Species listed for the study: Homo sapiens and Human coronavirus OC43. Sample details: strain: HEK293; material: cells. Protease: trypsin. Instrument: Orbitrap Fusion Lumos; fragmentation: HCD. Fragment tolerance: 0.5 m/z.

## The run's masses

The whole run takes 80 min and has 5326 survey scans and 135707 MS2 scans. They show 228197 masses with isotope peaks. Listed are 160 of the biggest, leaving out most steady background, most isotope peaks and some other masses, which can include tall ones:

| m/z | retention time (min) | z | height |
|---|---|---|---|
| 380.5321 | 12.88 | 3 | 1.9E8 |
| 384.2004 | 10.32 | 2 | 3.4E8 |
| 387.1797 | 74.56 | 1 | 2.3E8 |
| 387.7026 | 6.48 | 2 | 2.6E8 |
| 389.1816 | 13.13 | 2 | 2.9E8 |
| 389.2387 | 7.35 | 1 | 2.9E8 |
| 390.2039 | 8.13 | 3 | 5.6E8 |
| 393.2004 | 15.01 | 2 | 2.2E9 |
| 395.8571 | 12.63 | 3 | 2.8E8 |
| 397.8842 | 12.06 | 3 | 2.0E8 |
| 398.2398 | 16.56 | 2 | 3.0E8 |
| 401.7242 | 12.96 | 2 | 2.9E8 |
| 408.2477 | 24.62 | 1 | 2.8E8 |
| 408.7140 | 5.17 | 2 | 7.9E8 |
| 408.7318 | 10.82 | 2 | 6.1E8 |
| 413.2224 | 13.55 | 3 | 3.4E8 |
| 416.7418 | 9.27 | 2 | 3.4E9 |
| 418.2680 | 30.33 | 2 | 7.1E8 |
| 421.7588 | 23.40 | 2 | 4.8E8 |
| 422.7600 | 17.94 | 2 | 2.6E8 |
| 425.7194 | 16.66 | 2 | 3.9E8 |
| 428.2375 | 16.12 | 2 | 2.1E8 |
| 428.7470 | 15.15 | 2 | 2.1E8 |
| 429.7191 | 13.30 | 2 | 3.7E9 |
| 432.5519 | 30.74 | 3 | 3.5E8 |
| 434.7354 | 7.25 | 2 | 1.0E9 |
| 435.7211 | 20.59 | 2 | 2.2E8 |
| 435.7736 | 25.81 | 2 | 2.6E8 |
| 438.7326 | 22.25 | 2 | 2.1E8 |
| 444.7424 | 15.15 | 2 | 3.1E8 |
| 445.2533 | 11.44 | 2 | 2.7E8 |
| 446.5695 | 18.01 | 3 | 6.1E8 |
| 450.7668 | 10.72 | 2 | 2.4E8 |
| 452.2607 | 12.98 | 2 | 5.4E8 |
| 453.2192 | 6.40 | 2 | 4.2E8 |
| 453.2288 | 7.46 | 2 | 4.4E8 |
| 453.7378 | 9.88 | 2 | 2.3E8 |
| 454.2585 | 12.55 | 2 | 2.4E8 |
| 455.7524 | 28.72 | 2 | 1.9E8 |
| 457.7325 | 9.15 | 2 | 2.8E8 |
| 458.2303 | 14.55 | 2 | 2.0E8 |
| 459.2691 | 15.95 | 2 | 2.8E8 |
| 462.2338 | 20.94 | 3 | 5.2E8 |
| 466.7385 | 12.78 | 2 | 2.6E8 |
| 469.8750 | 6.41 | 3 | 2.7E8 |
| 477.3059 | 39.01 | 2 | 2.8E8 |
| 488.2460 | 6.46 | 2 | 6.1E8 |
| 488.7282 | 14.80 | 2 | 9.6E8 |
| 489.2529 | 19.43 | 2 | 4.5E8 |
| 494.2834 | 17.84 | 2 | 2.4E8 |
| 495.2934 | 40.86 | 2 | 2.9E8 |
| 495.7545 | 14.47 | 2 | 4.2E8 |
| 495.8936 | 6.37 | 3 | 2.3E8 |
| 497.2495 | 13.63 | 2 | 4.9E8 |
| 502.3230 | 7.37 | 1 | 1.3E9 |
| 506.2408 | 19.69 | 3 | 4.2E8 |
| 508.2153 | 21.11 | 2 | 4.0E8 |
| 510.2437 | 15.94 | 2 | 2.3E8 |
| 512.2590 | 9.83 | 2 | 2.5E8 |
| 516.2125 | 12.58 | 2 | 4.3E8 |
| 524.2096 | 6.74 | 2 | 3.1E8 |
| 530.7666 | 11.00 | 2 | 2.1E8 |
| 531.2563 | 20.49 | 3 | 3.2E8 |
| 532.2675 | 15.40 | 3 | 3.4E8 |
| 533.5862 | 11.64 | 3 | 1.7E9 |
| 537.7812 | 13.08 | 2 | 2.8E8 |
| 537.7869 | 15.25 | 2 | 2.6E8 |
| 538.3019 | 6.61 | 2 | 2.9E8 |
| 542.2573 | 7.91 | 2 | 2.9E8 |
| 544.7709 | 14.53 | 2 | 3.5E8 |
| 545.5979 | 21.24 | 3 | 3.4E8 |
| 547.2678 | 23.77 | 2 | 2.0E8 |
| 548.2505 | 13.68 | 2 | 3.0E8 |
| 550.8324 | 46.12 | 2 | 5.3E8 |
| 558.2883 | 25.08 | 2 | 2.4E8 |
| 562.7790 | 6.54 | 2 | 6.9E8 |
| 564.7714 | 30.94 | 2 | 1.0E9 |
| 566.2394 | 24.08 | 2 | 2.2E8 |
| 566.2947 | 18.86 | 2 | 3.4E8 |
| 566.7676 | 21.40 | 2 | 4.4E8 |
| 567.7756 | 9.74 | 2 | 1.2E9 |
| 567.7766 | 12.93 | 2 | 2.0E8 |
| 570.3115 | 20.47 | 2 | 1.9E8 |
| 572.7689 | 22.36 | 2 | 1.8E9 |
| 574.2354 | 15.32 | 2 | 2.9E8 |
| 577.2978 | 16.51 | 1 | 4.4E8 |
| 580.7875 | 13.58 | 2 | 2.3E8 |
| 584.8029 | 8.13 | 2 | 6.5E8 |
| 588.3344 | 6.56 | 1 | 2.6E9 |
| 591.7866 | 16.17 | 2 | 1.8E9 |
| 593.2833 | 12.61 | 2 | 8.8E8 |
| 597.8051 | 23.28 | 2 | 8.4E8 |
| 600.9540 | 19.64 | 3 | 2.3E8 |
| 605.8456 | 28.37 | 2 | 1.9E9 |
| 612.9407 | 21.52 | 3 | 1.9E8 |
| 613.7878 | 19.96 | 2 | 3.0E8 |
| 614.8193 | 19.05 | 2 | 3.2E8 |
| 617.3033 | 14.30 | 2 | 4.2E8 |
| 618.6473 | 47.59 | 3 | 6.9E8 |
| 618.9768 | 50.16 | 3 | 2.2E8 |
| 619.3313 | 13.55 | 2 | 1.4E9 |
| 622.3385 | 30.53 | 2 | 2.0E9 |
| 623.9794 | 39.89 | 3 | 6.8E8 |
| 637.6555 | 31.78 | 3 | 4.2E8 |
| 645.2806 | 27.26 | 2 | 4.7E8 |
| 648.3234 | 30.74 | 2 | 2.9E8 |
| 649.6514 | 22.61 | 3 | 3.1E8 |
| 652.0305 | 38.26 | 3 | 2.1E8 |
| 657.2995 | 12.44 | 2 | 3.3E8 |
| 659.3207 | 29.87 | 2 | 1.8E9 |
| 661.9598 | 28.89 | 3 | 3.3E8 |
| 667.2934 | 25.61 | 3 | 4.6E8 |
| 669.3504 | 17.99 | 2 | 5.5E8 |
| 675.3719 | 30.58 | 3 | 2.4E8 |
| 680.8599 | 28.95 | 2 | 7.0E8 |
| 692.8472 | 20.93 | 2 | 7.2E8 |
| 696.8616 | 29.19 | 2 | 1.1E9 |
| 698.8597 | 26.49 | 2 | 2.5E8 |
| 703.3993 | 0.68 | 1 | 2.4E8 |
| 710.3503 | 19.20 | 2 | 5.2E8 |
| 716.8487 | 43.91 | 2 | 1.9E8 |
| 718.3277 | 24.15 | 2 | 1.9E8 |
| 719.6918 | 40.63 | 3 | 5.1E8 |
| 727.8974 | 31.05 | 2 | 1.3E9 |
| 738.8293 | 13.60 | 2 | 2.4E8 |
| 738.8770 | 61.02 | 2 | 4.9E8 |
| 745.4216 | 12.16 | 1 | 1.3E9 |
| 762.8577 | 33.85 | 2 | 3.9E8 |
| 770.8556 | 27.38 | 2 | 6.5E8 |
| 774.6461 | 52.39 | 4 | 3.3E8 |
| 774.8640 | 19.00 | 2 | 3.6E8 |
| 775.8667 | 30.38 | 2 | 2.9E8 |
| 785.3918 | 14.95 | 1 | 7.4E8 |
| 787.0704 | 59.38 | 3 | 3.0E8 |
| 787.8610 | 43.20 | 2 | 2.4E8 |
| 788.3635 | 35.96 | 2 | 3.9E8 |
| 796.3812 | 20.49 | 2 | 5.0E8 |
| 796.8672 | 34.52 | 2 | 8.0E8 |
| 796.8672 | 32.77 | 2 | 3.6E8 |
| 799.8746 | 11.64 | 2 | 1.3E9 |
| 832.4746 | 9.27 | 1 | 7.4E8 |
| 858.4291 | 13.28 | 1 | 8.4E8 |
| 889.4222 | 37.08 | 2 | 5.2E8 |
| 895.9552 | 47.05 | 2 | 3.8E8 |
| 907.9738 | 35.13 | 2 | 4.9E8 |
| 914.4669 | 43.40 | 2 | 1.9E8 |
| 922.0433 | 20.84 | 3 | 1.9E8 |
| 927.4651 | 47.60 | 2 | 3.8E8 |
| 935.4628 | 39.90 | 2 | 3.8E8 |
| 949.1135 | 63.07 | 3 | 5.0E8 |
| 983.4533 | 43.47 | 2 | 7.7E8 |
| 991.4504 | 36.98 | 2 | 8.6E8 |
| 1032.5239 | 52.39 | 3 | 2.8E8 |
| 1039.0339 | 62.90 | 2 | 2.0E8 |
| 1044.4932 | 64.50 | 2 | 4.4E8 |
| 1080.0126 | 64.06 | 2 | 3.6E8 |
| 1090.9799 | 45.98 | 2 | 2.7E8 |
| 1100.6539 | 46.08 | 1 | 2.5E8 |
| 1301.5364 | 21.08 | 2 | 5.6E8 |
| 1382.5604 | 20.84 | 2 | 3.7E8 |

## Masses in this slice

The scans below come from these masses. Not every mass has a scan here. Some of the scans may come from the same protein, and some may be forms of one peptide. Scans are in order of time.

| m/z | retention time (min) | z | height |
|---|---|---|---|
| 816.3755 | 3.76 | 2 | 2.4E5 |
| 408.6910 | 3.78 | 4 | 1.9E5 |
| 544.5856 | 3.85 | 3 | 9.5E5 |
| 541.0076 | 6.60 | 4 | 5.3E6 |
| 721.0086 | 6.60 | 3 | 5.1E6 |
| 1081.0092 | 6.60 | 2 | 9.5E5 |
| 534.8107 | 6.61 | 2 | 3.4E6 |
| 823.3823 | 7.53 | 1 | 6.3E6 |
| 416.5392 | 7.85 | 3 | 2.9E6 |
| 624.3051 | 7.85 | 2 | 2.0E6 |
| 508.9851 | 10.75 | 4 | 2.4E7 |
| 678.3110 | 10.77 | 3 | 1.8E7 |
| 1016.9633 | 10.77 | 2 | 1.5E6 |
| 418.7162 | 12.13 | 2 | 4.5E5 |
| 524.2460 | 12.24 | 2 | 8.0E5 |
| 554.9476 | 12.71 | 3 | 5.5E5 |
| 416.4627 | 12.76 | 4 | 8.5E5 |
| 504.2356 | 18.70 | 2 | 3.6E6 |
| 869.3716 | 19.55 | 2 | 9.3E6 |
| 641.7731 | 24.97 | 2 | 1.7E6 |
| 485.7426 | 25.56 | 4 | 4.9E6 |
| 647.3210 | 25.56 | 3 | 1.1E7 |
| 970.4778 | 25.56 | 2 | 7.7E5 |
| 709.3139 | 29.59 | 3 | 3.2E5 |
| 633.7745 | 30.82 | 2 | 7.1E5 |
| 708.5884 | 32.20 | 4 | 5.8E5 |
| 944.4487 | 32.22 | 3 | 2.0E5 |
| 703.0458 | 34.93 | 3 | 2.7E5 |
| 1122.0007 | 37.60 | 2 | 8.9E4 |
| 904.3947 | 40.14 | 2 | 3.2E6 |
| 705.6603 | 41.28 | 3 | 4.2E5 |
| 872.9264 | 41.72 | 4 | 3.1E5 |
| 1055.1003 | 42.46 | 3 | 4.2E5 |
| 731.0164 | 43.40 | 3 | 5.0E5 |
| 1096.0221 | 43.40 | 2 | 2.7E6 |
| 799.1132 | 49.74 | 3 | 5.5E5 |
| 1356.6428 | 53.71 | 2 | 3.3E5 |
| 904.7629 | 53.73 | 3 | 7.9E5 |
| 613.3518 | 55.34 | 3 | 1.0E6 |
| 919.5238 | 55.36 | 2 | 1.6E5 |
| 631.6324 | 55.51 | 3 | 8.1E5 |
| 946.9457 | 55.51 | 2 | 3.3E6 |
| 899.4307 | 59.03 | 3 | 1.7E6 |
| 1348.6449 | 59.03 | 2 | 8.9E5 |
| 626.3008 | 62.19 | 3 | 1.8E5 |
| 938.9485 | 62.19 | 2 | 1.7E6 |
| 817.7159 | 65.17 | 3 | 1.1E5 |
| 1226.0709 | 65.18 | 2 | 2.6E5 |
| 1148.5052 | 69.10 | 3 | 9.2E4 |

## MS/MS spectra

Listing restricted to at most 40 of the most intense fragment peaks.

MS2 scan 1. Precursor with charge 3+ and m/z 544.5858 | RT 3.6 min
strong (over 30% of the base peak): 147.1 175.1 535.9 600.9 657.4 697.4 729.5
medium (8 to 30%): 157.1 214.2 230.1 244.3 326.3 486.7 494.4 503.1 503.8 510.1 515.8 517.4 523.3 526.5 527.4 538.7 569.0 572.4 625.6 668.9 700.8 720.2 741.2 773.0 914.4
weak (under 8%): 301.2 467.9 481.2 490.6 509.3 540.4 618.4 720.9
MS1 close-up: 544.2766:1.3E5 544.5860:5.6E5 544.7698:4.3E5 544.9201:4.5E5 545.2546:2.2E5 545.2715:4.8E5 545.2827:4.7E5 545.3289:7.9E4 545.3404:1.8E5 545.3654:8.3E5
Peak annotations: 147.1 -> y1 | 503.8 -> y8²⁺ | 572.4 -> y9²⁺ | 600.9 -> y10²⁺ | 657.4 -> y11²⁺ | 700.8 -> y12²⁺ | 467.9 -> y12³⁺ | 729.5 -> y13²⁺ | 486.7 -> y13³⁺ | 773.0 -> y14²⁺ | 515.8 -> y14³⁺ | 175.1 -> b2 | 157.1 -> b2-H2O | 214.2 -> b3-H2O | 301.2 -> b4-H2O
Rank 1: SSGSLGHRPSQEM[Oxidation]DK
Match confidence: confident, 99%

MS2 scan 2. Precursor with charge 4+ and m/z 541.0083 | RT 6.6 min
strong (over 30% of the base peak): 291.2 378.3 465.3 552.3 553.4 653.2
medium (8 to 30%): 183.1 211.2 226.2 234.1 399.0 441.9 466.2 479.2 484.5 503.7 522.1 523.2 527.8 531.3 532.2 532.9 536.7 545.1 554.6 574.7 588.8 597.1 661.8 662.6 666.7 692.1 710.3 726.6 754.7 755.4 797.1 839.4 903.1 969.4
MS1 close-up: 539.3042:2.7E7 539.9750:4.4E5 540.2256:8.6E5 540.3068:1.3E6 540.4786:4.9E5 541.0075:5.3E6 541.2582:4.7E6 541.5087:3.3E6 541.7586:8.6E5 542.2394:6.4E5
Peak annotations: 234.1 -> y2 | 291.2 -> y3 | 378.3 -> y4 | 465.3 -> y5 | 552.3 -> y6 | 653.2 -> y7 | 710.3 -> y8 | 839.4 -> y9 | 574.7 -> y17³⁺ | 226.2 -> b2 | 969.4 -> b9 | 661.8 -> b12²⁺ | 441.9 -> b12³⁺ | 726.6 -> b13²⁺ | 903.1 -> y18-H2O²⁺ | 597.1 -> y12²⁺ or b11²⁺ | 536.7 -> parent-H2O⁴⁺ | 466.2 -> y5 iso1 | 553.4 -> y6 iso1
Rank 1: KPLTTSGFHHSEEGTSSSGSK
Match confidence: confident, 99%

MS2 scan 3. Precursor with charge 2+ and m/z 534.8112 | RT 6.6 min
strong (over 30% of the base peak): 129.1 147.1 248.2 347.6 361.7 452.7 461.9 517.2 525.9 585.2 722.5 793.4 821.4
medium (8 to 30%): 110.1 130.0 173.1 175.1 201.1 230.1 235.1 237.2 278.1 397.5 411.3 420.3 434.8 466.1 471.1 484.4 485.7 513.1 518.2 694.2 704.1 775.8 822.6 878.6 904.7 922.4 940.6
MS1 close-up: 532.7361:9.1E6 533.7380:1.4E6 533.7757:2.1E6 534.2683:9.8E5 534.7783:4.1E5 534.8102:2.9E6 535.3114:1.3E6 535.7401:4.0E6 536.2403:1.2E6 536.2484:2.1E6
Peak annotations: 147.1 -> y1 | 248.2 -> y2 | 484.4 -> y4 | 434.8 -> y7²⁺ | 201.1 -> b2 | 585.2 -> b5 | 722.5 -> b6 | 361.7 -> b6²⁺ | 821.4 -> b7 | 411.3 -> b7²⁺ | 922.4 -> b8 | 461.9 -> b8²⁺ | 129.1 -> y1-H2O | 230.1 -> y2-H2O | 173.1 -> a2 | 525.9 -> parent-H2O²⁺ | 110.1 -> imm(H) | 822.6 -> b7 iso1
Rank 1: VTIRDHVTK
Match confidence: confident, 99%

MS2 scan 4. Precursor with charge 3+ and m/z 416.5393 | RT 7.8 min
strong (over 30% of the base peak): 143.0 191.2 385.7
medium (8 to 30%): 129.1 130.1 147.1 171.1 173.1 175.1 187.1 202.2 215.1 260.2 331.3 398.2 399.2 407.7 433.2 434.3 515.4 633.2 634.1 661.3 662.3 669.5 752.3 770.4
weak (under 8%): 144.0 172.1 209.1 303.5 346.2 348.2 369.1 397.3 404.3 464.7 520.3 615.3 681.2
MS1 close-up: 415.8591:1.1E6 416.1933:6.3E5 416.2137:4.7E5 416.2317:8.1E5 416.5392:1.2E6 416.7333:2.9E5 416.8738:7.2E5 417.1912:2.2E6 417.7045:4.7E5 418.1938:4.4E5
Peak annotations: 147.1 -> y1 | 260.2 -> y2 | 331.3 -> y3 | 633.2 -> y7 | 770.4 -> y8 | 385.7 -> y8²⁺ | 464.7 -> y10²⁺ | 515.4 -> y11²⁺ | 129.1 -> y1-H2O | 191.2 -> a2 | 634.1 -> y7 iso1
Rank 1: SMTSAHGSASALK
Match confidence: confident, 99%

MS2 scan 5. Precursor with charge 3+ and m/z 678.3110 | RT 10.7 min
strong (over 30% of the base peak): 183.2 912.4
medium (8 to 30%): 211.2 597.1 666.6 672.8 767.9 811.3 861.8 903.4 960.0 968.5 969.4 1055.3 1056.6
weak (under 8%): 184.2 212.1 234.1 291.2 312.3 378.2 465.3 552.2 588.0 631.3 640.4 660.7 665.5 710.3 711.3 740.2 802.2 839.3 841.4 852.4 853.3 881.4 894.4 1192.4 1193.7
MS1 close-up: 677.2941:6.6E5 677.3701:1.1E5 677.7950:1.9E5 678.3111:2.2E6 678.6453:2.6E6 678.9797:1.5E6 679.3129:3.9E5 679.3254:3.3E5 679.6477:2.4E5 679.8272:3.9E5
Relative to scan 2, the neutral mass is about 128.09 Da lighter. Shared peaks include scan 2's y2, y3, y4, y5, y6, y8 and y9. Moved by the same mass: scan 2's b9 to 841.4 (b8 here).
Peak annotations: 234.1 -> y2 | 291.2 -> y3 | 378.2 -> y4 | 465.3 -> y5 | 552.2 -> y6 | 710.3 -> y8 | 839.3 -> y9 | 1055.3 -> y11 | 1192.4 -> y12 | 597.1 -> y12²⁺ | 665.5 -> y13²⁺ | 811.3 -> y16²⁺ | 861.8 -> y17²⁺ | 211.2 -> b2 | 312.3 -> b3 | 841.4 -> b8 | 852.4 -> y17-H2O²⁺ | 183.2 -> a2 | 903.4 -> y18-NH3²⁺ or y18-H2O²⁺ | 968.5 -> y19²⁺ or y10 | 711.3 -> y8 iso1
Rank 1: PLTTSGFHHSEEGTSSSGSK
Match confidence: confident, 99%

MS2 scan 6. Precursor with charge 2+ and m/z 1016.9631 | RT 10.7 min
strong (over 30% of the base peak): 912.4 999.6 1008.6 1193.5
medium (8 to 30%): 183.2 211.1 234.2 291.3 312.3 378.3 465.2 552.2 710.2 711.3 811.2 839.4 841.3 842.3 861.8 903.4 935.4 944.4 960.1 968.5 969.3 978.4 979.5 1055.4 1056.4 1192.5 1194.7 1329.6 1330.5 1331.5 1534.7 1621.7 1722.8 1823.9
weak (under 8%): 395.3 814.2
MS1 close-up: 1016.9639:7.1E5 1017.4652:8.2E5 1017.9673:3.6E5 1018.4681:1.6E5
Same neutral mass as scan 5, in a different charge state and at about the same time. Shared peaks include that scan's y5, y6, y8, y9, y11, y12, y16²⁺ and y17²⁺.
Peak annotations: 234.2 -> y2 | 291.3 -> y3 | 378.3 -> y4 | 465.2 -> y5 | 552.2 -> y6 | 710.2 -> y8 | 839.4 -> y9 | 1055.4 -> y11 | 1192.5 -> y12 | 1329.6 -> y13 | 811.2 -> y16²⁺ | 861.8 -> y17²⁺ | 211.1 -> b2 | 312.3 -> b3 | 841.3 -> b8 | 978.4 -> b9 | 395.3 -> b4-H2O | 183.2 -> a2 | 968.5 -> y10 or y19²⁺ | 711.3 -> y8 iso1
Rank 1: PLTTSGFHHSEEGTSSSGSK
Match confidence: confident, 99%

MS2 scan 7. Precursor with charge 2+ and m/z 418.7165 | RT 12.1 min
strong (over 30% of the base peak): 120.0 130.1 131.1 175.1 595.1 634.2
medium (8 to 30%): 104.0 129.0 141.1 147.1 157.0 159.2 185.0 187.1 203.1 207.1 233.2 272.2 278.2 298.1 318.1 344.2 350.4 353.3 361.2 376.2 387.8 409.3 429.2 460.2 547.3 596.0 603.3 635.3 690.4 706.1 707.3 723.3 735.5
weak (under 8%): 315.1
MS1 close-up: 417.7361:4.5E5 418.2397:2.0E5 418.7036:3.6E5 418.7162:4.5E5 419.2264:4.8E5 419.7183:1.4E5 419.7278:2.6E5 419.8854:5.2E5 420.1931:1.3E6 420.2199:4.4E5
Peak annotations: 361.2 -> y2 | 460.2 -> y3 | 547.3 -> y4 | 634.2 -> y5 | 735.5 -> y6 | 203.1 -> b2 | 157.0 -> y1-H2O | 344.2 -> y2-NH3 | 185.0 -> b2-H2O | 272.2 -> b3-H2O | 175.1 -> y1 or a2 | 159.2 -> imm(W) | 635.3 -> y5 iso1
Rank 1: TTSSVWR
Match confidence: confident, 99%

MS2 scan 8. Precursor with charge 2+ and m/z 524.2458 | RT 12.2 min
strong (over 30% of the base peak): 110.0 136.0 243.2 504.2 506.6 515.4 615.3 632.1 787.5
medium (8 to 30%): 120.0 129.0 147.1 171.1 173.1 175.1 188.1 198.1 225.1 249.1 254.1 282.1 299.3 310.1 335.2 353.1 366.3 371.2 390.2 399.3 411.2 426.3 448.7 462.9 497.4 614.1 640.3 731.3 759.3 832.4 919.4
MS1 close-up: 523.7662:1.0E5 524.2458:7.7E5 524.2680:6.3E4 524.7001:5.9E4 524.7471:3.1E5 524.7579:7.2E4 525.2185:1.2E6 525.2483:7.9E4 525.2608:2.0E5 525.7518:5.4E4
Peak annotations: 243.2 -> y2 | 390.2 -> y3 | 504.2 -> y4 | 632.1 -> y5 | 731.3 -> y6 | 366.3 -> y6²⁺ | 832.4 -> y7 | 919.4 -> y8 | 225.1 -> y2-H2O | 615.3 -> y5-NH3 | 198.1 -> b2-H2O | 299.3 -> b3-H2O | 399.3 -> b4-NH3 | 640.3 -> b6-H2O | 188.1 -> a2 | 515.4 -> parent-H2O²⁺ | 110.0 -> imm(H) | 120.0 -> imm(F)
Rank 1: QSTVQNFHS
Match confidence: confident, 99%

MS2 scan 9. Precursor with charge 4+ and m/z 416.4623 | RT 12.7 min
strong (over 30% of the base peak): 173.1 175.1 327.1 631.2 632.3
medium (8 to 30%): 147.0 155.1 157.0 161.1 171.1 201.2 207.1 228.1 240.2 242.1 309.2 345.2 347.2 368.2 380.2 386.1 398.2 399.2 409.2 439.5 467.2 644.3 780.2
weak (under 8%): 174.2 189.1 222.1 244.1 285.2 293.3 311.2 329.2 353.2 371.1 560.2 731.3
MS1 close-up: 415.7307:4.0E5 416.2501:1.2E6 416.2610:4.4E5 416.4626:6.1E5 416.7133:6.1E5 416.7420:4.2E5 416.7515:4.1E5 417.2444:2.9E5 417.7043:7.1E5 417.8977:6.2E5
Peak annotations: 175.1 -> y1 | 409.2 -> y3 | 347.2 -> y6²⁺ | 780.2 -> y7 | 439.5 -> y8²⁺ | 293.3 -> y8³⁺ | 631.2 -> y12²⁺ | 189.1 -> b2 | 171.1 -> b2-H2O | 228.1 -> b3-H2O | 161.1 -> a2 | 157.0 -> y1-H2O or y2²⁺
Rank 1: TSGREPSAPSGNLPHR
Match confidence: confident, 99%

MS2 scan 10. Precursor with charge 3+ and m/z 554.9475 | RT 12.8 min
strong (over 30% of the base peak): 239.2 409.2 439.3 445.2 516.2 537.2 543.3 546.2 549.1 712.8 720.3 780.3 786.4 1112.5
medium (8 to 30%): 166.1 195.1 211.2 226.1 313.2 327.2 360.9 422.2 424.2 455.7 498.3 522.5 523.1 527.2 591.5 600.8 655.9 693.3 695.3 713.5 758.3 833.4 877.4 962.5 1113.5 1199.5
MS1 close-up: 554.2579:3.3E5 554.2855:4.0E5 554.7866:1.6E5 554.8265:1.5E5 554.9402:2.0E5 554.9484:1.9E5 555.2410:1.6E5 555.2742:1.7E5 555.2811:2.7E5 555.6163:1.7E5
The same neutral mass as scan 9, at another charge and at about the same time. Shared peaks include that scan's y3, y7 and y8²⁺.
Peak annotations: 409.2 -> y3 | 693.3 -> y6 | 780.3 -> y7 | 877.4 -> y8 | 439.3 -> y8²⁺ | 786.4 -> b8 | 549.1 -> parent-H2O³⁺
Rank 1: TSGREPSAPSGNLPHR
Match confidence: fairly confident, 90%

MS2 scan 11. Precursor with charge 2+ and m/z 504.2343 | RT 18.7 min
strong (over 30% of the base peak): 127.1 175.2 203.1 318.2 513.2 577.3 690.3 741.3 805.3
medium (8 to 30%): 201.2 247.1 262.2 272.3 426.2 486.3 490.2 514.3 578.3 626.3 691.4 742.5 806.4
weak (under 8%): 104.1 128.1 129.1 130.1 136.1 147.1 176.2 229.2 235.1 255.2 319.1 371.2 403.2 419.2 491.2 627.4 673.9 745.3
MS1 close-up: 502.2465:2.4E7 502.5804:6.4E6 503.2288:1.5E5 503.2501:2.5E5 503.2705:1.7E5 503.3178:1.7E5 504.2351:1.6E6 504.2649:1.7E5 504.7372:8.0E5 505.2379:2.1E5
Peak annotations: 272.3 -> y2 | 419.2 -> y3 | 490.2 -> y4 | 577.3 -> y5 | 690.3 -> y6 | 805.3 -> y7 | 203.1 -> b2 | 318.2 -> b3 | 255.2 -> y2-NH3 | 175.2 -> y1 or a2 | 104.1 -> imm(M) | 491.2 -> y4 iso1 | 578.3 -> y5 iso1 | 691.4 -> y6 iso1 | 806.4 -> y7 iso1
Rank 1: AMDISAM[Oxidation]PR
Match confidence: confident, 99%

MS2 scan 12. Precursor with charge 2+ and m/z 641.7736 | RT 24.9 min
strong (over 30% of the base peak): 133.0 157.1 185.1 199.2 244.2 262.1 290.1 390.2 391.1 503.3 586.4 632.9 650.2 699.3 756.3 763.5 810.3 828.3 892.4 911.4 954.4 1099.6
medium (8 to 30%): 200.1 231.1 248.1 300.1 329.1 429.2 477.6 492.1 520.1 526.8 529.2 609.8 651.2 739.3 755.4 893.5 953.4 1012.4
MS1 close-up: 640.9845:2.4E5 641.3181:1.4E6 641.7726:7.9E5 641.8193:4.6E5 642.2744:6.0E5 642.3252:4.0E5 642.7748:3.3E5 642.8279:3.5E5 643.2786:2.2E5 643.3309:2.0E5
Peak annotations: 262.1 -> y2 | 390.2 -> y3 | 503.3 -> y4 | 650.2 -> y5 | 763.5 -> y6 | 892.4 -> y7 | 526.8 -> y8²⁺ | 231.1 -> b2 | 520.1 -> b4 | 157.1 -> y1-H2O | 492.1 -> a4 | 632.9 -> parent-H2O²⁺ | 651.2 -> y5 iso1 | 893.5 -> y7 iso1
Rank 1: DDC[Carbamidomethyl]ELM[Oxidation]LQSR
Match confidence: confident, 99%

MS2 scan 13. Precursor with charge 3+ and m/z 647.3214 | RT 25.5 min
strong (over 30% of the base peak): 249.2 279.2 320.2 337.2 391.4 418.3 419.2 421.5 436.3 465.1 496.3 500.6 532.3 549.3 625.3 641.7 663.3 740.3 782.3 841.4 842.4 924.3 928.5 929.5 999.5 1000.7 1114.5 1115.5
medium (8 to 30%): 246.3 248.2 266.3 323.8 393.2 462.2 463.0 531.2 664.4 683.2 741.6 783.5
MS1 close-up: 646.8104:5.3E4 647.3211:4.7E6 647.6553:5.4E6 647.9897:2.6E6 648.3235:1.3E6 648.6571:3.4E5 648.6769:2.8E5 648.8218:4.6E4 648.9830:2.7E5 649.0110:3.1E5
Peak annotations: 246.3 -> y2 | 496.3 -> y4 | 625.3 -> y5 | 740.3 -> y6 | 841.4 -> y7 | 928.5 -> y8 | 465.1 -> y8²⁺ | 999.5 -> y9 | 500.6 -> y9²⁺ | 1114.5 -> y10 | 337.2 -> b3 | 436.3 -> b4 | 549.3 -> b5 | 663.3 -> b6 | 531.2 -> b5-H2O | 532.3 -> b5-NH3 | 462.2 -> b8-H2O²⁺ | 266.3 -> b5-H2O²⁺ or b2 | 664.4 -> b6 iso1 | 842.4 -> y7 iso1 | 929.5 -> y8 iso1
Rank 1: QHAVINYDASTDEHLVK
Match confidence: confident, 99%

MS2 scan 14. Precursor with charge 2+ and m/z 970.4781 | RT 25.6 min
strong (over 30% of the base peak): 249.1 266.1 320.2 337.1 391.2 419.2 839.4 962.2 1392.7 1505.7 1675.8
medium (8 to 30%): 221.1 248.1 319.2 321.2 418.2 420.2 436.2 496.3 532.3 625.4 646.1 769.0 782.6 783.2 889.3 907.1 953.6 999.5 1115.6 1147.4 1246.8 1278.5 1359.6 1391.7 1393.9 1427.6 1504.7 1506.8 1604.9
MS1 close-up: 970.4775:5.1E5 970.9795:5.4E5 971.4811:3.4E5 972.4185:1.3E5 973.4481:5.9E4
The same neutral mass as scan 13, at another charge and at about the same time. The peaks in common include that scan's b3, b4, y4, y5 and y9.
Peak annotations: 496.3 -> y4 | 625.4 -> y5 | 999.5 -> y9 | 1391.7 -> y12 | 1504.7 -> y13 | 266.1 -> b2 | 337.1 -> b3 | 436.2 -> b4 | 248.1 -> b2-H2O | 249.1 -> b2-NH3 | 319.2 -> b3-H2O | 320.2 -> b3-NH3 | 418.2 -> b4-H2O | 419.2 -> b4-NH3 | 532.3 -> b5-NH3 | 1427.6 -> b13-NH3 | 420.2 -> b4-NH3 iso1
Rank 1: QHAVINYDASTDEHLVK
Match confidence: fairly confident, 90%

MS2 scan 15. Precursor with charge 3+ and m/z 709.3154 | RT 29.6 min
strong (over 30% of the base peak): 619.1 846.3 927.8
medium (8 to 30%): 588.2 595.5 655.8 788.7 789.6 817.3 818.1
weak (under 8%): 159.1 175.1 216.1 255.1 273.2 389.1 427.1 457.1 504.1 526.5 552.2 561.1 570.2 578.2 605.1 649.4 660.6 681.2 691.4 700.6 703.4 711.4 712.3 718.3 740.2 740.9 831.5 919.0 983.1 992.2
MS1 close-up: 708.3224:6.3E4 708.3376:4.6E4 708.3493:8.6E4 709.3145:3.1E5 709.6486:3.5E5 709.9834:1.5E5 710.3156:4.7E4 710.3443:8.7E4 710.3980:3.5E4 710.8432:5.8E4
Peak annotations: 175.1 -> y1 | 588.2 -> y5 | 619.1 -> y11²⁺ | 788.7 -> y14²⁺ | 817.3 -> y15²⁺ | 846.3 -> y16²⁺ | 927.8 -> y17²⁺ | 273.2 -> b3 | 255.1 -> b3-H2O | 655.8 -> y18-H2O³⁺ or y18-NH3³⁺ | 159.1 -> imm(W)
Rank 1: GSQYGGPGWPSYGEDEAGRR
Match confidence: confident, 99%

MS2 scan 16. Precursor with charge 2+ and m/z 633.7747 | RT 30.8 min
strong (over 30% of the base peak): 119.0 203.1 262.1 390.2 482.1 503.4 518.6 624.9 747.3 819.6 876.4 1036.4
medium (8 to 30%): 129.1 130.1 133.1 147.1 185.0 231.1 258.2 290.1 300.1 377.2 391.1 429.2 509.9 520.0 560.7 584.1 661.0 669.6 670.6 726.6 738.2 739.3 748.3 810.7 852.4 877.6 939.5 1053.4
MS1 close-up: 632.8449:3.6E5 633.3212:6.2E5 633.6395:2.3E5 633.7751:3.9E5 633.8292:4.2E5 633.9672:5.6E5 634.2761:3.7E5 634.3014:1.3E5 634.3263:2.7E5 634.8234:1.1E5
Against scan 12, this peptide measures about 16.00 Da lighter. Recurring here: scan 12's b2, b4, y2, y3 and y4. Moved by the same mass, divided by the ion's charge: that scan's y6 to 747.3, y7 to 876.4, y8²⁺ to 518.6.
Peak annotations: 262.1 -> y2 | 390.2 -> y3 | 503.4 -> y4 | 747.3 -> y6 | 876.4 -> y7 | 1036.4 -> y8 | 518.6 -> y8²⁺ | 231.1 -> b2 | 391.1 -> b3 | 520.0 -> b4 | 509.9 -> y8-H2O²⁺ | 203.1 -> a2 | 624.9 -> parent-H2O²⁺ | 748.3 -> y6 iso1 | 877.6 -> y7 iso1
Rank 1: DDC[Carbamidomethyl]ELMLQSR
Match confidence: confident, 99%

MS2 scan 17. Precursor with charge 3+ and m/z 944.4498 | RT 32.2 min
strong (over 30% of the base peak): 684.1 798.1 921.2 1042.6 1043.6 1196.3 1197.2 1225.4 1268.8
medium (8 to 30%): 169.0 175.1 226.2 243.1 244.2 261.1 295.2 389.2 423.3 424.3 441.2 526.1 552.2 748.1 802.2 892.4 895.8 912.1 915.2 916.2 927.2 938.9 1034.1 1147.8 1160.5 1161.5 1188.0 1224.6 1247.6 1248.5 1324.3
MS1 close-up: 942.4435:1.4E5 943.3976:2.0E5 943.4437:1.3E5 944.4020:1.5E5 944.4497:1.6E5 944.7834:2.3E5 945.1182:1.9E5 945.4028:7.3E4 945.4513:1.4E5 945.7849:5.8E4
Peak annotations: 175.1 -> y1 | 389.2 -> y3 | 526.1 -> y4 | 802.2 -> y6 | 1160.5 -> y10 | 1247.6 -> y11 | 1042.6 -> y19²⁺ | 1147.8 -> y21²⁺ | 1196.3 -> y22²⁺ | 798.1 -> y22³⁺ | 1224.6 -> y23²⁺ | 921.2 -> y26³⁺ | 169.0 -> b2 | 441.2 -> b5 | 423.3 -> b5-H2O or b9²⁺ | 1161.5 -> y10 iso1 | 1248.5 -> y11 iso1
Rank 1: APQSGPPLPSSGNEQHSSASIFEHVDR
Match confidence: fairly confident, 90%

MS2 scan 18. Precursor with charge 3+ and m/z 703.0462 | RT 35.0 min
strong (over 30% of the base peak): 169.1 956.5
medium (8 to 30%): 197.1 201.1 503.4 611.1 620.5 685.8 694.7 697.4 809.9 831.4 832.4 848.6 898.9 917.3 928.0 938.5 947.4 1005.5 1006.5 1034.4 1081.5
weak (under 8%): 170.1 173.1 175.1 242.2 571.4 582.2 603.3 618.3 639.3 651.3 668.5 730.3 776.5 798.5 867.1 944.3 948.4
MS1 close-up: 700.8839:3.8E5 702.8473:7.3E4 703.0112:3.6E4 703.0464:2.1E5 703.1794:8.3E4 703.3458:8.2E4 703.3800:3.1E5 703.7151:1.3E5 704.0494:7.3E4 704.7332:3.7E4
Peak annotations: 175.1 -> y1 | 503.4 -> y5 | 730.3 -> y7 | 1081.5 -> y10 | 848.6 -> y16²⁺ | 898.9 -> y17²⁺ | 928.0 -> y18²⁺ | 1005.5 -> y20²⁺ | 197.1 -> b2 | 582.2 -> b12²⁺ | 169.1 -> a2 | 831.4 -> y8 or b17²⁺ | 697.4 -> parent-H2O³⁺
Rank 1: PVGGTTGSQIQHLTQVGIASR
Match confidence: confident, 99%

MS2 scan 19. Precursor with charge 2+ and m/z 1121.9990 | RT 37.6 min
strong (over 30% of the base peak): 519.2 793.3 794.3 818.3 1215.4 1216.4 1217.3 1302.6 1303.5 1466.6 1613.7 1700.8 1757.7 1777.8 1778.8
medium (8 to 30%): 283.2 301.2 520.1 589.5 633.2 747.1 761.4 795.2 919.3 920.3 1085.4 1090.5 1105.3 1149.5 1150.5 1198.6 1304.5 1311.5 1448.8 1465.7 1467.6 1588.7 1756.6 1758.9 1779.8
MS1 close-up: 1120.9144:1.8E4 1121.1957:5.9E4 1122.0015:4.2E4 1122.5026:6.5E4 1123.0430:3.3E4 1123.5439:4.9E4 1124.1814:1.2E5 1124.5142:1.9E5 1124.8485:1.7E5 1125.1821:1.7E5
Peak annotations: 519.2 -> y4 | 633.2 -> y5 | 747.1 -> y6 | 818.3 -> y7 | 919.3 -> y8 | 1215.4 -> y11 | 1302.6 -> y12 | 1465.7 -> y13 | 1756.6 -> y16 | 301.2 -> b3 | 1198.6 -> y11-NH3 | 283.2 -> b3-H2O | 761.4 -> b7-NH3
Rank 1: ATQWGSFYSPAQTANNPC[Carbamidomethyl]SR
Match confidence: confident, 99%

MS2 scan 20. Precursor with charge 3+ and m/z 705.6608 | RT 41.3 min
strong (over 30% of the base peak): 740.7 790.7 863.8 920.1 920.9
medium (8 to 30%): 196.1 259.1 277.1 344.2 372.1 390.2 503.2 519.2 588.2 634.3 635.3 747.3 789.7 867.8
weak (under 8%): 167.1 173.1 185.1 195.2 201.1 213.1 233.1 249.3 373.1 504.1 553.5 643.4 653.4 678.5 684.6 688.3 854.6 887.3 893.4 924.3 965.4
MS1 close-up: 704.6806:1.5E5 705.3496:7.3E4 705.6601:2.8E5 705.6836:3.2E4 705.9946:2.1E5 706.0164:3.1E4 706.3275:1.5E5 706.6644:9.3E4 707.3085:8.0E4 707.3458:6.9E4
Peak annotations: 503.2 -> y4 | 634.3 -> y5 | 747.3 -> y6 | 740.7 -> y12²⁺ | 789.7 -> y13²⁺ | 920.1 -> y15²⁺ | 277.1 -> b2 | 684.6 -> b11²⁺ | 259.1 -> b2-H2O | 372.1 -> b3-H2O or y3-H2O | 390.2 -> y3 or b3 | 519.2 -> b4-H2O or y8²⁺ | 863.8 -> y14²⁺ or b14²⁺ | 504.1 -> y4 iso1
Rank 1: EM[Oxidation]IFVGRDDC[Carbamidomethyl]ELMLQSR
Match confidence: confident, 99%

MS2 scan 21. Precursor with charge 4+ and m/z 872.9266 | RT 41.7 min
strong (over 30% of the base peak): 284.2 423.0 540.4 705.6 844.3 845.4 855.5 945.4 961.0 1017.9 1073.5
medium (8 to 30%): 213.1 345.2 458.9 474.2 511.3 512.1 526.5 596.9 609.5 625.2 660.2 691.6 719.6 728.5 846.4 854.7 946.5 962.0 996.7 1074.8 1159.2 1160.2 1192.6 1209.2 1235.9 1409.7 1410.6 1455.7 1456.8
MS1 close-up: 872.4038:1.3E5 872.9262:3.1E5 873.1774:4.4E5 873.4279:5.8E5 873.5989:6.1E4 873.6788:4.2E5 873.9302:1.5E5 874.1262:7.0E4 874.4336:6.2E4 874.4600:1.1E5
Peak annotations: 345.2 -> y3 | 474.2 -> y4 | 844.3 -> y8 | 945.4 -> y9 | 1073.5 -> y10 | 1455.7 -> y14 | 728.5 -> y14²⁺ | 458.9 -> b9²⁺ | 540.4 -> b10²⁺ | 1192.6 -> b11 | 625.2 -> b12²⁺ | 1409.7 -> b13 | 854.7 -> b16²⁺ | 961.0 -> b18²⁺ | 1017.9 -> b19²⁺ | 1159.2 -> b22²⁺ | 423.0 -> y8²⁺ or b8²⁺ | 946.5 -> y9 iso1 | 1410.6 -> b13 iso1 | 1456.8 -> y14 iso1
Rank 1: RPPGVHNSAYIGC[Carbamidomethyl]PSDPDLPADVQTPSSVELGR
Match confidence: confident, 99%

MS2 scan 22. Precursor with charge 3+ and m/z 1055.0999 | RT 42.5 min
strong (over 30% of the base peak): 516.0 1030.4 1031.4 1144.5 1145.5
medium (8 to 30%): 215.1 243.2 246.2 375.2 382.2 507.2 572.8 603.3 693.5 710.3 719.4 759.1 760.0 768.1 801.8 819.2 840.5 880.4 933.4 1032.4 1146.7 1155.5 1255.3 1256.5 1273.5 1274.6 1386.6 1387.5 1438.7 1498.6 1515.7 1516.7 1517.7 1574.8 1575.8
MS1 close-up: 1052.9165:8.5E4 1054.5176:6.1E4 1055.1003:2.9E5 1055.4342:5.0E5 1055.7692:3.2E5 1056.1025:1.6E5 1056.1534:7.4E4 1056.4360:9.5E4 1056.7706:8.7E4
Peak annotations: 246.2 -> y2 | 375.2 -> y3 | 603.3 -> y5 | 819.2 -> y7 | 933.4 -> y8 | 1030.4 -> y9 | 516.0 -> y9²⁺ | 1144.5 -> y10 | 572.8 -> y10²⁺ | 1273.5 -> y11 | 1386.6 -> y12 | 1515.7 -> y13 | 768.1 -> b13²⁺ | 1256.5 -> y11-NH3 | 1498.6 -> y13-NH3 | 719.4 -> b13-H3PO4²⁺ | 840.5 -> b15-H3PO4²⁺ | 880.4 -> b15-H2O²⁺ | 1031.4 -> y9 iso1 | 1274.6 -> y11 iso1
Rank 1: DNDDDQS[Phospho]DKGTYTIELENPNSEEVEAR
Match confidence: tentative, 60%
Other candidates: DNDDDQSDKGT[Phospho]YTIELENPNSEEVEAR - doubtful, 15%; DNDDDQSDKGTYT[Phospho]IELENPNSEEVEAR - doubtful, 5%

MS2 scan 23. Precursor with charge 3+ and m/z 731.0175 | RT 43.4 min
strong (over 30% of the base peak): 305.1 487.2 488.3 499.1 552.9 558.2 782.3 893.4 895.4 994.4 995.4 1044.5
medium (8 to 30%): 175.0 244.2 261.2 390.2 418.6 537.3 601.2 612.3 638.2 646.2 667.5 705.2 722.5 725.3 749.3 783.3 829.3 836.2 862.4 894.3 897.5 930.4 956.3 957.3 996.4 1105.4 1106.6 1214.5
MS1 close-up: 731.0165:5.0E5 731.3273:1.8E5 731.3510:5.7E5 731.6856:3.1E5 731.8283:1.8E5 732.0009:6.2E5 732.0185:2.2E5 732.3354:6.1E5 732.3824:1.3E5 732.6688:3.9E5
Peak annotations: 261.2 -> y2 | 390.2 -> y3 | 487.2 -> y4 | 705.2 -> y6 | 836.2 -> y7 | 418.6 -> y7²⁺ | 893.4 -> y8 | 994.4 -> y9 | 175.0 -> b2 | 956.3 -> b10 | 1105.4 -> y10-NH3 | 558.2 -> y5 or b6 | 957.3 -> b19-H2O²⁺ or b19-NH3²⁺ | 725.3 -> parent-H2O³⁺ | 488.3 -> y4 iso1 | 894.3 -> y8 iso1 | 995.4 -> y9 iso1
Rank 1: SSPGTQDLLGIQTGMM[Oxidation]APENK
Match confidence: fairly confident, 90%
Other candidates: SSPGTQDLLGIQTGM[Oxidation]MAPENK - doubtful, 10%

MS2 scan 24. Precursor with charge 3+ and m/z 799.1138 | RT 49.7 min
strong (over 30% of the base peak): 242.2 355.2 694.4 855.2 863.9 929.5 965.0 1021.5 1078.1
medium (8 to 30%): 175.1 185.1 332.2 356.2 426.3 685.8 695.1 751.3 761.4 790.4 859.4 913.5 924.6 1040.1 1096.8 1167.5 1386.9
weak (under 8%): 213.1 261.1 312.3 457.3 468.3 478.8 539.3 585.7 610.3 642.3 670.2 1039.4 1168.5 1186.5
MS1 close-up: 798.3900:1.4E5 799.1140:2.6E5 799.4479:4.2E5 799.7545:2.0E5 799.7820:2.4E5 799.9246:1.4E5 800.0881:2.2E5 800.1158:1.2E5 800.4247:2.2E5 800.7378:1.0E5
Peak annotations: 175.1 -> y1 | 642.3 -> y6 | 610.3 -> y11²⁺ | 694.4 -> y13²⁺ | 751.3 -> y14²⁺ | 863.9 -> y16²⁺ | 1021.5 -> y19²⁺ | 761.4 -> y21³⁺ | 242.2 -> b2 | 355.2 -> b3 | 468.3 -> b4 | 539.3 -> b5 | 670.2 -> b6 | 790.4 -> b15-H2O²⁺ or y15-H2O²⁺ | 356.2 -> b3 iso1
Rank 1: IQLIAMQPIPAPPVQRPSPADR
Match confidence: fairly confident, 90%

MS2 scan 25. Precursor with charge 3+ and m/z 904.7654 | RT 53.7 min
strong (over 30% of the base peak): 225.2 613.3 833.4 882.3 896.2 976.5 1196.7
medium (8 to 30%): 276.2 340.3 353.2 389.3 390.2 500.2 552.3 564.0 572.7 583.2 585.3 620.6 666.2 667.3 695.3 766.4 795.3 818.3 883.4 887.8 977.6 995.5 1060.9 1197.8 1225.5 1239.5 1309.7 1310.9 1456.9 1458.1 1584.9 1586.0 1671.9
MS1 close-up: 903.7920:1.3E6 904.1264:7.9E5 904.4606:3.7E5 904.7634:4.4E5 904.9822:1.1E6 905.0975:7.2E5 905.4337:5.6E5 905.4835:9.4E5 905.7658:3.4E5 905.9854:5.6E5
Peak annotations: 666.2 -> y6 | 795.3 -> y7 | 882.3 -> y8 | 995.5 -> y9 | 1225.5 -> y11 | 613.3 -> y11²⁺ | 695.3 -> b6 | 883.4 -> y8 iso1
Rank 1: IM[Oxidation]EFSAPLPLENETEISESGM[Oxidation]TVR
Match confidence: fairly confident, 90%

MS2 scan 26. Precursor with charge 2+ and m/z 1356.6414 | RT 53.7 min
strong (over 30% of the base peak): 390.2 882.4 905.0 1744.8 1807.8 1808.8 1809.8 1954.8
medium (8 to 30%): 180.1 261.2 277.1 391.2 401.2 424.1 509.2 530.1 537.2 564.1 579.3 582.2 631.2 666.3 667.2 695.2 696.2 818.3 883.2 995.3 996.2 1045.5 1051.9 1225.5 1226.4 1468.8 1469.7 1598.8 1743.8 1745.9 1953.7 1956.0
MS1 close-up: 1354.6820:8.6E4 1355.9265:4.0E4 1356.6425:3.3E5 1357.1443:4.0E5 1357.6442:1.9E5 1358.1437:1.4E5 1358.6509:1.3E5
The same neutral mass as scan 25, at another charge and at about the same time. Shared peaks include scan 25's b6, y6, y8, y9 and y11.
Peak annotations: 579.3 -> y5 | 666.3 -> y6 | 882.4 -> y8 | 995.3 -> y9 | 1225.5 -> y11 | 1468.8 -> y13 | 1807.8 -> y16 | 261.2 -> b2 | 390.2 -> b3 | 537.2 -> b4 | 695.2 -> b6 | 509.2 -> a4 | 391.2 -> b3 iso1 | 667.2 -> y6 iso1 | 696.2 -> b6 iso1 | 883.2 -> y8 iso1 | 996.2 -> y9 iso1
Rank 1: IM[Oxidation]EFSAPLPLENETEISESGM[Oxidation]TVR
Match confidence: fairly confident, 90%

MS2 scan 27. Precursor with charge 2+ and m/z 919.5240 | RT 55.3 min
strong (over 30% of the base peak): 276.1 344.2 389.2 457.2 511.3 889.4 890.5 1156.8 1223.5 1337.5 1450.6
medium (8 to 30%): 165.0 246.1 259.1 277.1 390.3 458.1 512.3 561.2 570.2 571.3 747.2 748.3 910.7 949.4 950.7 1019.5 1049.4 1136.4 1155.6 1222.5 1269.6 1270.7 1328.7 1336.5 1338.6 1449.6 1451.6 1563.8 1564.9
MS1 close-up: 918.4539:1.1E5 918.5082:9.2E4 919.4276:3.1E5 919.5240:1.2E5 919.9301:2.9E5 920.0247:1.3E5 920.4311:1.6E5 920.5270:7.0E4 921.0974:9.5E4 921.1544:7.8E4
Peak annotations: 511.3 -> y5 | 889.4 -> y9 | 1155.6 -> y11 | 344.2 -> b3 | 457.2 -> b4 | 570.2 -> b5 | 949.4 -> b8 | 910.7 -> parent-H2O²⁺ | 458.1 -> b4 iso1
Rank 1: DDILIIHEPAPLPGPLK
Match confidence: fairly confident, 90%

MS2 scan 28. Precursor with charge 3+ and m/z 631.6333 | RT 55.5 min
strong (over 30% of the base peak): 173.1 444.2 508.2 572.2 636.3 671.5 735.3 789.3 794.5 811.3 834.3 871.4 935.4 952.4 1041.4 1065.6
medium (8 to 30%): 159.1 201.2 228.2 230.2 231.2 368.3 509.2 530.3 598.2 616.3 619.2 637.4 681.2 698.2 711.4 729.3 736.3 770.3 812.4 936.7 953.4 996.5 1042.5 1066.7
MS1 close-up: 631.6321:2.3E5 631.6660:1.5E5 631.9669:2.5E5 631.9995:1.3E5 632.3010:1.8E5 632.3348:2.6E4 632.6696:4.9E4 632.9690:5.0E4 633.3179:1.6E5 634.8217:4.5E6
Peak annotations: 508.2 -> y4 | 636.3 -> y5 | 735.3 -> y6 | 834.3 -> y7 | 935.4 -> y8 | 598.2 -> y10²⁺ | 698.2 -> b6 | 811.3 -> b7 | 530.3 -> b9²⁺ | 619.2 -> y5-NH3 | 681.2 -> b6-NH3 | 1041.4 -> b9-H2O | 368.3 -> y6²⁺ or b3 | 509.2 -> y4 iso1 | 637.4 -> y5 iso1 | 736.3 -> y6 iso1 | 812.4 -> b7 iso1 | 1042.5 -> b9-H2O iso1
Rank 1: FGYDTNLFTVVQGEM[Oxidation]R
Match confidence: confident, 99%

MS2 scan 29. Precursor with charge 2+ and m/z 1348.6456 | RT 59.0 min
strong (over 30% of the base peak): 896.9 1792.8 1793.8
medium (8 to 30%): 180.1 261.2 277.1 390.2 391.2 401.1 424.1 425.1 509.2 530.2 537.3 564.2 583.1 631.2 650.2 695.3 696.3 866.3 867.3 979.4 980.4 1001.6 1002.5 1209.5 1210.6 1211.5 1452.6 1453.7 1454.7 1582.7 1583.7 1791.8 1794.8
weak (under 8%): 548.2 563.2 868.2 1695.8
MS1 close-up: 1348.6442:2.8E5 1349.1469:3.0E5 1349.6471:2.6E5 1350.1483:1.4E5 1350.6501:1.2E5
Relative to scan 26, this peptide measures about 15.99 Da lighter. Recurring here: scan 26's b2, b3, b4 and b6. Moved by the same mass: that scan's y5 to 563.2, y6 to 650.2, y8 to 866.3, y9 to 979.4, y11 to 1209.5.
Peak annotations: 563.2 -> y5 | 650.2 -> y6 | 866.3 -> y8 | 979.4 -> y9 | 1209.5 -> y11 | 1452.6 -> y13 | 1791.8 -> y16 | 1001.6 -> y18²⁺ | 261.2 -> b2 | 390.2 -> b3 | 537.3 -> b4 | 695.3 -> b6 | 1002.5 -> b9 | 509.2 -> a4 | 391.2 -> b3 iso1
Rank 1: IM[Oxidation]EFSAPLPLENETEISESGMTVR
Match confidence: confident, 99%

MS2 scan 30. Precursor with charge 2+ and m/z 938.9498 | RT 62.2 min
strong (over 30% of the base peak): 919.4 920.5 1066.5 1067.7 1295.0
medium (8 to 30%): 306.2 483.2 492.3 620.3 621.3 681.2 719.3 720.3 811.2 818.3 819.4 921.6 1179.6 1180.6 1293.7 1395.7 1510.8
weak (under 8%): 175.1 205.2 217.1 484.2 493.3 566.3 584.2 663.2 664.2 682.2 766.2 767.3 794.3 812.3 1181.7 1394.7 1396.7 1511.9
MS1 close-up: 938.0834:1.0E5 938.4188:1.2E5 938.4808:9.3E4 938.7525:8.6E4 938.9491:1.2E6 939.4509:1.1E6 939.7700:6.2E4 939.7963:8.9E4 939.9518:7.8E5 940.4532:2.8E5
Against scan 28, this peptide measures about 15.99 Da lighter. Recurring here: scan 28's b7. Shifted by that mass: that scan's y4 to 492.3, y5 to 620.3, y6 to 719.3, y7 to 818.3, y8 to 919.4.
Peak annotations: 175.1 -> y1 | 306.2 -> y2 | 492.3 -> y4 | 620.3 -> y5 | 719.3 -> y6 | 818.3 -> y7 | 919.4 -> y8 | 1066.5 -> y9 | 1179.6 -> y10 | 1293.7 -> y11 | 1394.7 -> y12 | 205.2 -> b2 | 483.2 -> b4 | 584.2 -> b5 | 811.2 -> b7 | 566.3 -> b5-H2O | 681.2 -> b6-NH3 | 794.3 -> b7-NH3 | 484.2 -> b4 iso1 | 493.3 -> y4 iso1 | 621.3 -> y5 iso1 | 682.2 -> b6-NH3 iso1
Rank 1: FGYDTNLFTVVQGEMR
Match confidence: confident, 99%

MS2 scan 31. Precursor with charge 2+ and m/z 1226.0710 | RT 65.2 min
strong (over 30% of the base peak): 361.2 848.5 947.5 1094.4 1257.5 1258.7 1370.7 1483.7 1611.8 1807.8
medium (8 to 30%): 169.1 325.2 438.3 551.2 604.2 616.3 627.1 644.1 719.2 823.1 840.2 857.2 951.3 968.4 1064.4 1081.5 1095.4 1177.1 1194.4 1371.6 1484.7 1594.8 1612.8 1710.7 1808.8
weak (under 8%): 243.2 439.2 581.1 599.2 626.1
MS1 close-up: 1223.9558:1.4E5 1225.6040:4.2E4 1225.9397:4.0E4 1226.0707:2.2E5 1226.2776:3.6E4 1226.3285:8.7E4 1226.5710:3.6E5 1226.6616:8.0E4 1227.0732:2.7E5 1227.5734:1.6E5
Peak annotations: 361.2 -> y3 | 604.2 -> y5 | 719.2 -> y6 | 848.5 -> y7 | 947.5 -> y8 | 1094.4 -> y9 | 1257.5 -> y10 | 1370.7 -> y11 | 1483.7 -> y12 | 1611.8 -> y13 | 1710.7 -> y14 | 1807.8 -> y15 | 243.2 -> b2 | 644.1 -> b6 | 840.2 -> b8 | 968.4 -> b9 | 1081.5 -> b10 | 1194.4 -> b11 | 1594.8 -> y13-NH3 | 626.1 -> b6-H2O | 627.1 -> b6-NH3 | 951.3 -> b9-NH3 | 1064.4 -> b10-NH3 | 616.3 -> a6 | 1095.4 -> y9 iso1 | 1258.7 -> y10 iso1 | 1371.6 -> y11 iso1 | 1484.7 -> y12 iso1 | 1612.8 -> y13 iso1 | 1808.8 -> y15 iso1
Rank 1: LEGDDNPVQLIYFVEDQDGER
Match confidence: confident, 99%

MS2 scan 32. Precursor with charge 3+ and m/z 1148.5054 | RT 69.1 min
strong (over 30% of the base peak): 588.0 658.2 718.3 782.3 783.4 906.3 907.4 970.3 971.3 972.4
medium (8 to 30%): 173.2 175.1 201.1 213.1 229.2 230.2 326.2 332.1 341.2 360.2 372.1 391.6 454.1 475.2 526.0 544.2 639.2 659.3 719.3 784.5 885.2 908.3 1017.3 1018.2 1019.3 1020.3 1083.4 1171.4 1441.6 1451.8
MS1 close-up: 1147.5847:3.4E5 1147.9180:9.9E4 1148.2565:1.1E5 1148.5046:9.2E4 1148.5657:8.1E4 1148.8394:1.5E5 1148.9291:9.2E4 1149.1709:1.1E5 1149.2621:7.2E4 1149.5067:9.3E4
Peak annotations: 175.1 -> y1 | 782.3 -> y6 | 391.6 -> y6²⁺ | 970.3 -> y8 | 1083.4 -> y9 | 229.2 -> b2 | 326.2 -> b3 | 588.0 -> b5 | 885.2 -> b8 | 201.1 -> a2 | 783.4 -> y6 iso1
Rank 1: DLPDFPSINMDPAGLDDEDDTSIGMPSLM[Oxidation]YR
Match confidence: fairly confident, 90%

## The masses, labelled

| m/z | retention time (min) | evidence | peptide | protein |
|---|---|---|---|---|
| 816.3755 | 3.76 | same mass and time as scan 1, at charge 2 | SSGSLGHRPSQEM[Oxidation]DK | CEP170 |
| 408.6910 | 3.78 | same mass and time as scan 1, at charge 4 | SSGSLGHRPSQEM[Oxidation]DK | CEP170 |
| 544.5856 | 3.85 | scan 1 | SSGSLGHRPSQEM[Oxidation]DK | CEP170 |
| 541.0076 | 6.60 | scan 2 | KPLTTSGFHHSEEGTSSSGSK | CEP170 |
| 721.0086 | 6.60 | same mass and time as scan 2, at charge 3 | KPLTTSGFHHSEEGTSSSGSK | CEP170 |
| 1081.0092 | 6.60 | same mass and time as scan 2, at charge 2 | KPLTTSGFHHSEEGTSSSGSK | CEP170 |
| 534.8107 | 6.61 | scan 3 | VTIRDHVTK | CEP170 |
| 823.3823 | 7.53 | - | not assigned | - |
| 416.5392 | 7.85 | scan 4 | SMTSAHGSASALK | a variant or close relative of CEP170 |
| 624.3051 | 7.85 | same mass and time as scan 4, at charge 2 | SMTSAHGSASALK | a variant or close relative of CEP170 |
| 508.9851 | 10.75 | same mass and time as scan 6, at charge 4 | PLTTSGFHHSEEGTSSSGSK | CEP170 |
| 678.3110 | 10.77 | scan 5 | PLTTSGFHHSEEGTSSSGSK | CEP170 |
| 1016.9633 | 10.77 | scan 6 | PLTTSGFHHSEEGTSSSGSK | CEP170 |
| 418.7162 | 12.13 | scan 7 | TTSSVWR | CDK5RAP2 |
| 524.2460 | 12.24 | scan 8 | QSTVQNFHS | KIAA1549 |
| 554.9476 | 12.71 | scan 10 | TSGREPSAPSGNLPHR | KIAA1549 |
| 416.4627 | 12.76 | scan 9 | TSGREPSAPSGNLPHR | KIAA1549 |
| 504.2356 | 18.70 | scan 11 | AMDISAM[Oxidation]PR | CEP170 |
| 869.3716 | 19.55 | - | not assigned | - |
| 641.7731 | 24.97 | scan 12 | DDC[Carbamidomethyl]ELM[Oxidation]LQSR | CEP170 |
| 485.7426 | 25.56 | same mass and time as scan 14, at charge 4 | QHAVINYDASTDEHLVK | CEP170 |
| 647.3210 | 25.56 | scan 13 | QHAVINYDASTDEHLVK | CEP170 |
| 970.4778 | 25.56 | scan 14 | QHAVINYDASTDEHLVK | CEP170 |
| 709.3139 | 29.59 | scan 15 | GSQYGGPGWPSYGEDEAGRR | KIAA1549 |
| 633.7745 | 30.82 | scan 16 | DDC[Carbamidomethyl]ELMLQSR | CEP170 |
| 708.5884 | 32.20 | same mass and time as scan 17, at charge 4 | APQSGPPLPSSGNEQHSSASIFEHVDR | KIAA1549 |
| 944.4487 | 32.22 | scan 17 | APQSGPPLPSSGNEQHSSASIFEHVDR | KIAA1549 |
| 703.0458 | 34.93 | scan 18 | PVGGTTGSQIQHLTQVGIASR | KIAA1549 |
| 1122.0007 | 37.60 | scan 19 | ATQWGSFYSPAQTANNPC[Carbamidomethyl]SR | KIAA1549 |
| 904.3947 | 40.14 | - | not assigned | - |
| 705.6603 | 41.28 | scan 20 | EM[Oxidation]IFVGRDDC[Carbamidomethyl]ELMLQSR | CEP170 |
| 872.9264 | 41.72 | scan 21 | RPPGVHNSAYIGC[Carbamidomethyl]PSDPDLPADVQTPSSVELGR | KIAA1549 |
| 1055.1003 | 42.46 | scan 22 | DNDDDQS[Phospho]DKGTYTIELENPNSEEVEAR (uncertain) | CEP170, if the peptide is right |
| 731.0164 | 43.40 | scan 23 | SSPGTQDLLGIQTGMM[Oxidation]APENK (site uncertain) | CEP170 |
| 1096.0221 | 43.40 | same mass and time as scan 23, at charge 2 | SSPGTQDLLGIQTGMM[Oxidation]APENK (site uncertain) | CEP170 |
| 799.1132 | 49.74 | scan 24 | IQLIAMQPIPAPPVQRPSPADR | KIAA1549 |
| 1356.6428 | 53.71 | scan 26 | IM[Oxidation]EFSAPLPLENETEISESGM[Oxidation]TVR | CEP170 |
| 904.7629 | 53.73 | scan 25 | IM[Oxidation]EFSAPLPLENETEISESGM[Oxidation]TVR | CEP170 |
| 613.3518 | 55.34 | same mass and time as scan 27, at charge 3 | DDILIIHEPAPLPGPLK | KIAA1549 |
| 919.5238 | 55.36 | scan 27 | DDILIIHEPAPLPGPLK | KIAA1549 |
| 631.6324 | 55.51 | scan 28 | FGYDTNLFTVVQGEM[Oxidation]R | CEP170 |
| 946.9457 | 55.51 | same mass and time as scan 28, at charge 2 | FGYDTNLFTVVQGEM[Oxidation]R | CEP170 |
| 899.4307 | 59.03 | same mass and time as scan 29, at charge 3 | IM[Oxidation]EFSAPLPLENETEISESGMTVR | CEP170 |
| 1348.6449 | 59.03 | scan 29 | IM[Oxidation]EFSAPLPLENETEISESGMTVR | CEP170 |
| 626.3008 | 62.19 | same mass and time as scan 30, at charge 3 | FGYDTNLFTVVQGEMR | CEP170 |
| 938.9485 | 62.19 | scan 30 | FGYDTNLFTVVQGEMR | CEP170 |
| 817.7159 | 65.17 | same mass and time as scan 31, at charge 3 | LEGDDNPVQLIYFVEDQDGER | KIAA1549 |
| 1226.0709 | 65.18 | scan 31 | LEGDDNPVQLIYFVEDQDGER | KIAA1549 |
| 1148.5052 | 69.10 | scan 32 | DLPDFPSINMDPAGLDDEDDTSIGMPSLM[Oxidation]YR | RETREG3 |

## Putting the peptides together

- Scans 1, 2, 3, 4, 5, 6, 11, 12, 13, 14, 16, 20, 23, 25, 26, 28, 29 and 30: 12 peptides of Centrosomal protein of 170 kDa (CEP170, Q5SW79) or of its close relatives. Scan 22 may belong here too.
- Scans 8, 9, 10, 15, 17, 18, 19, 21, 24, 27 and 31: 10 peptides of UPF0606 protein KIAA1549 (KIAA1549, Q9HCM3). These scans cover residues 1230-1250, 1366-1382, 1445-1471, 1486-1507, 1630-1662, 1731-1750, 1812-1832, 1845-1864, 1886-1901 and 1942-1950 of its 1950 residues.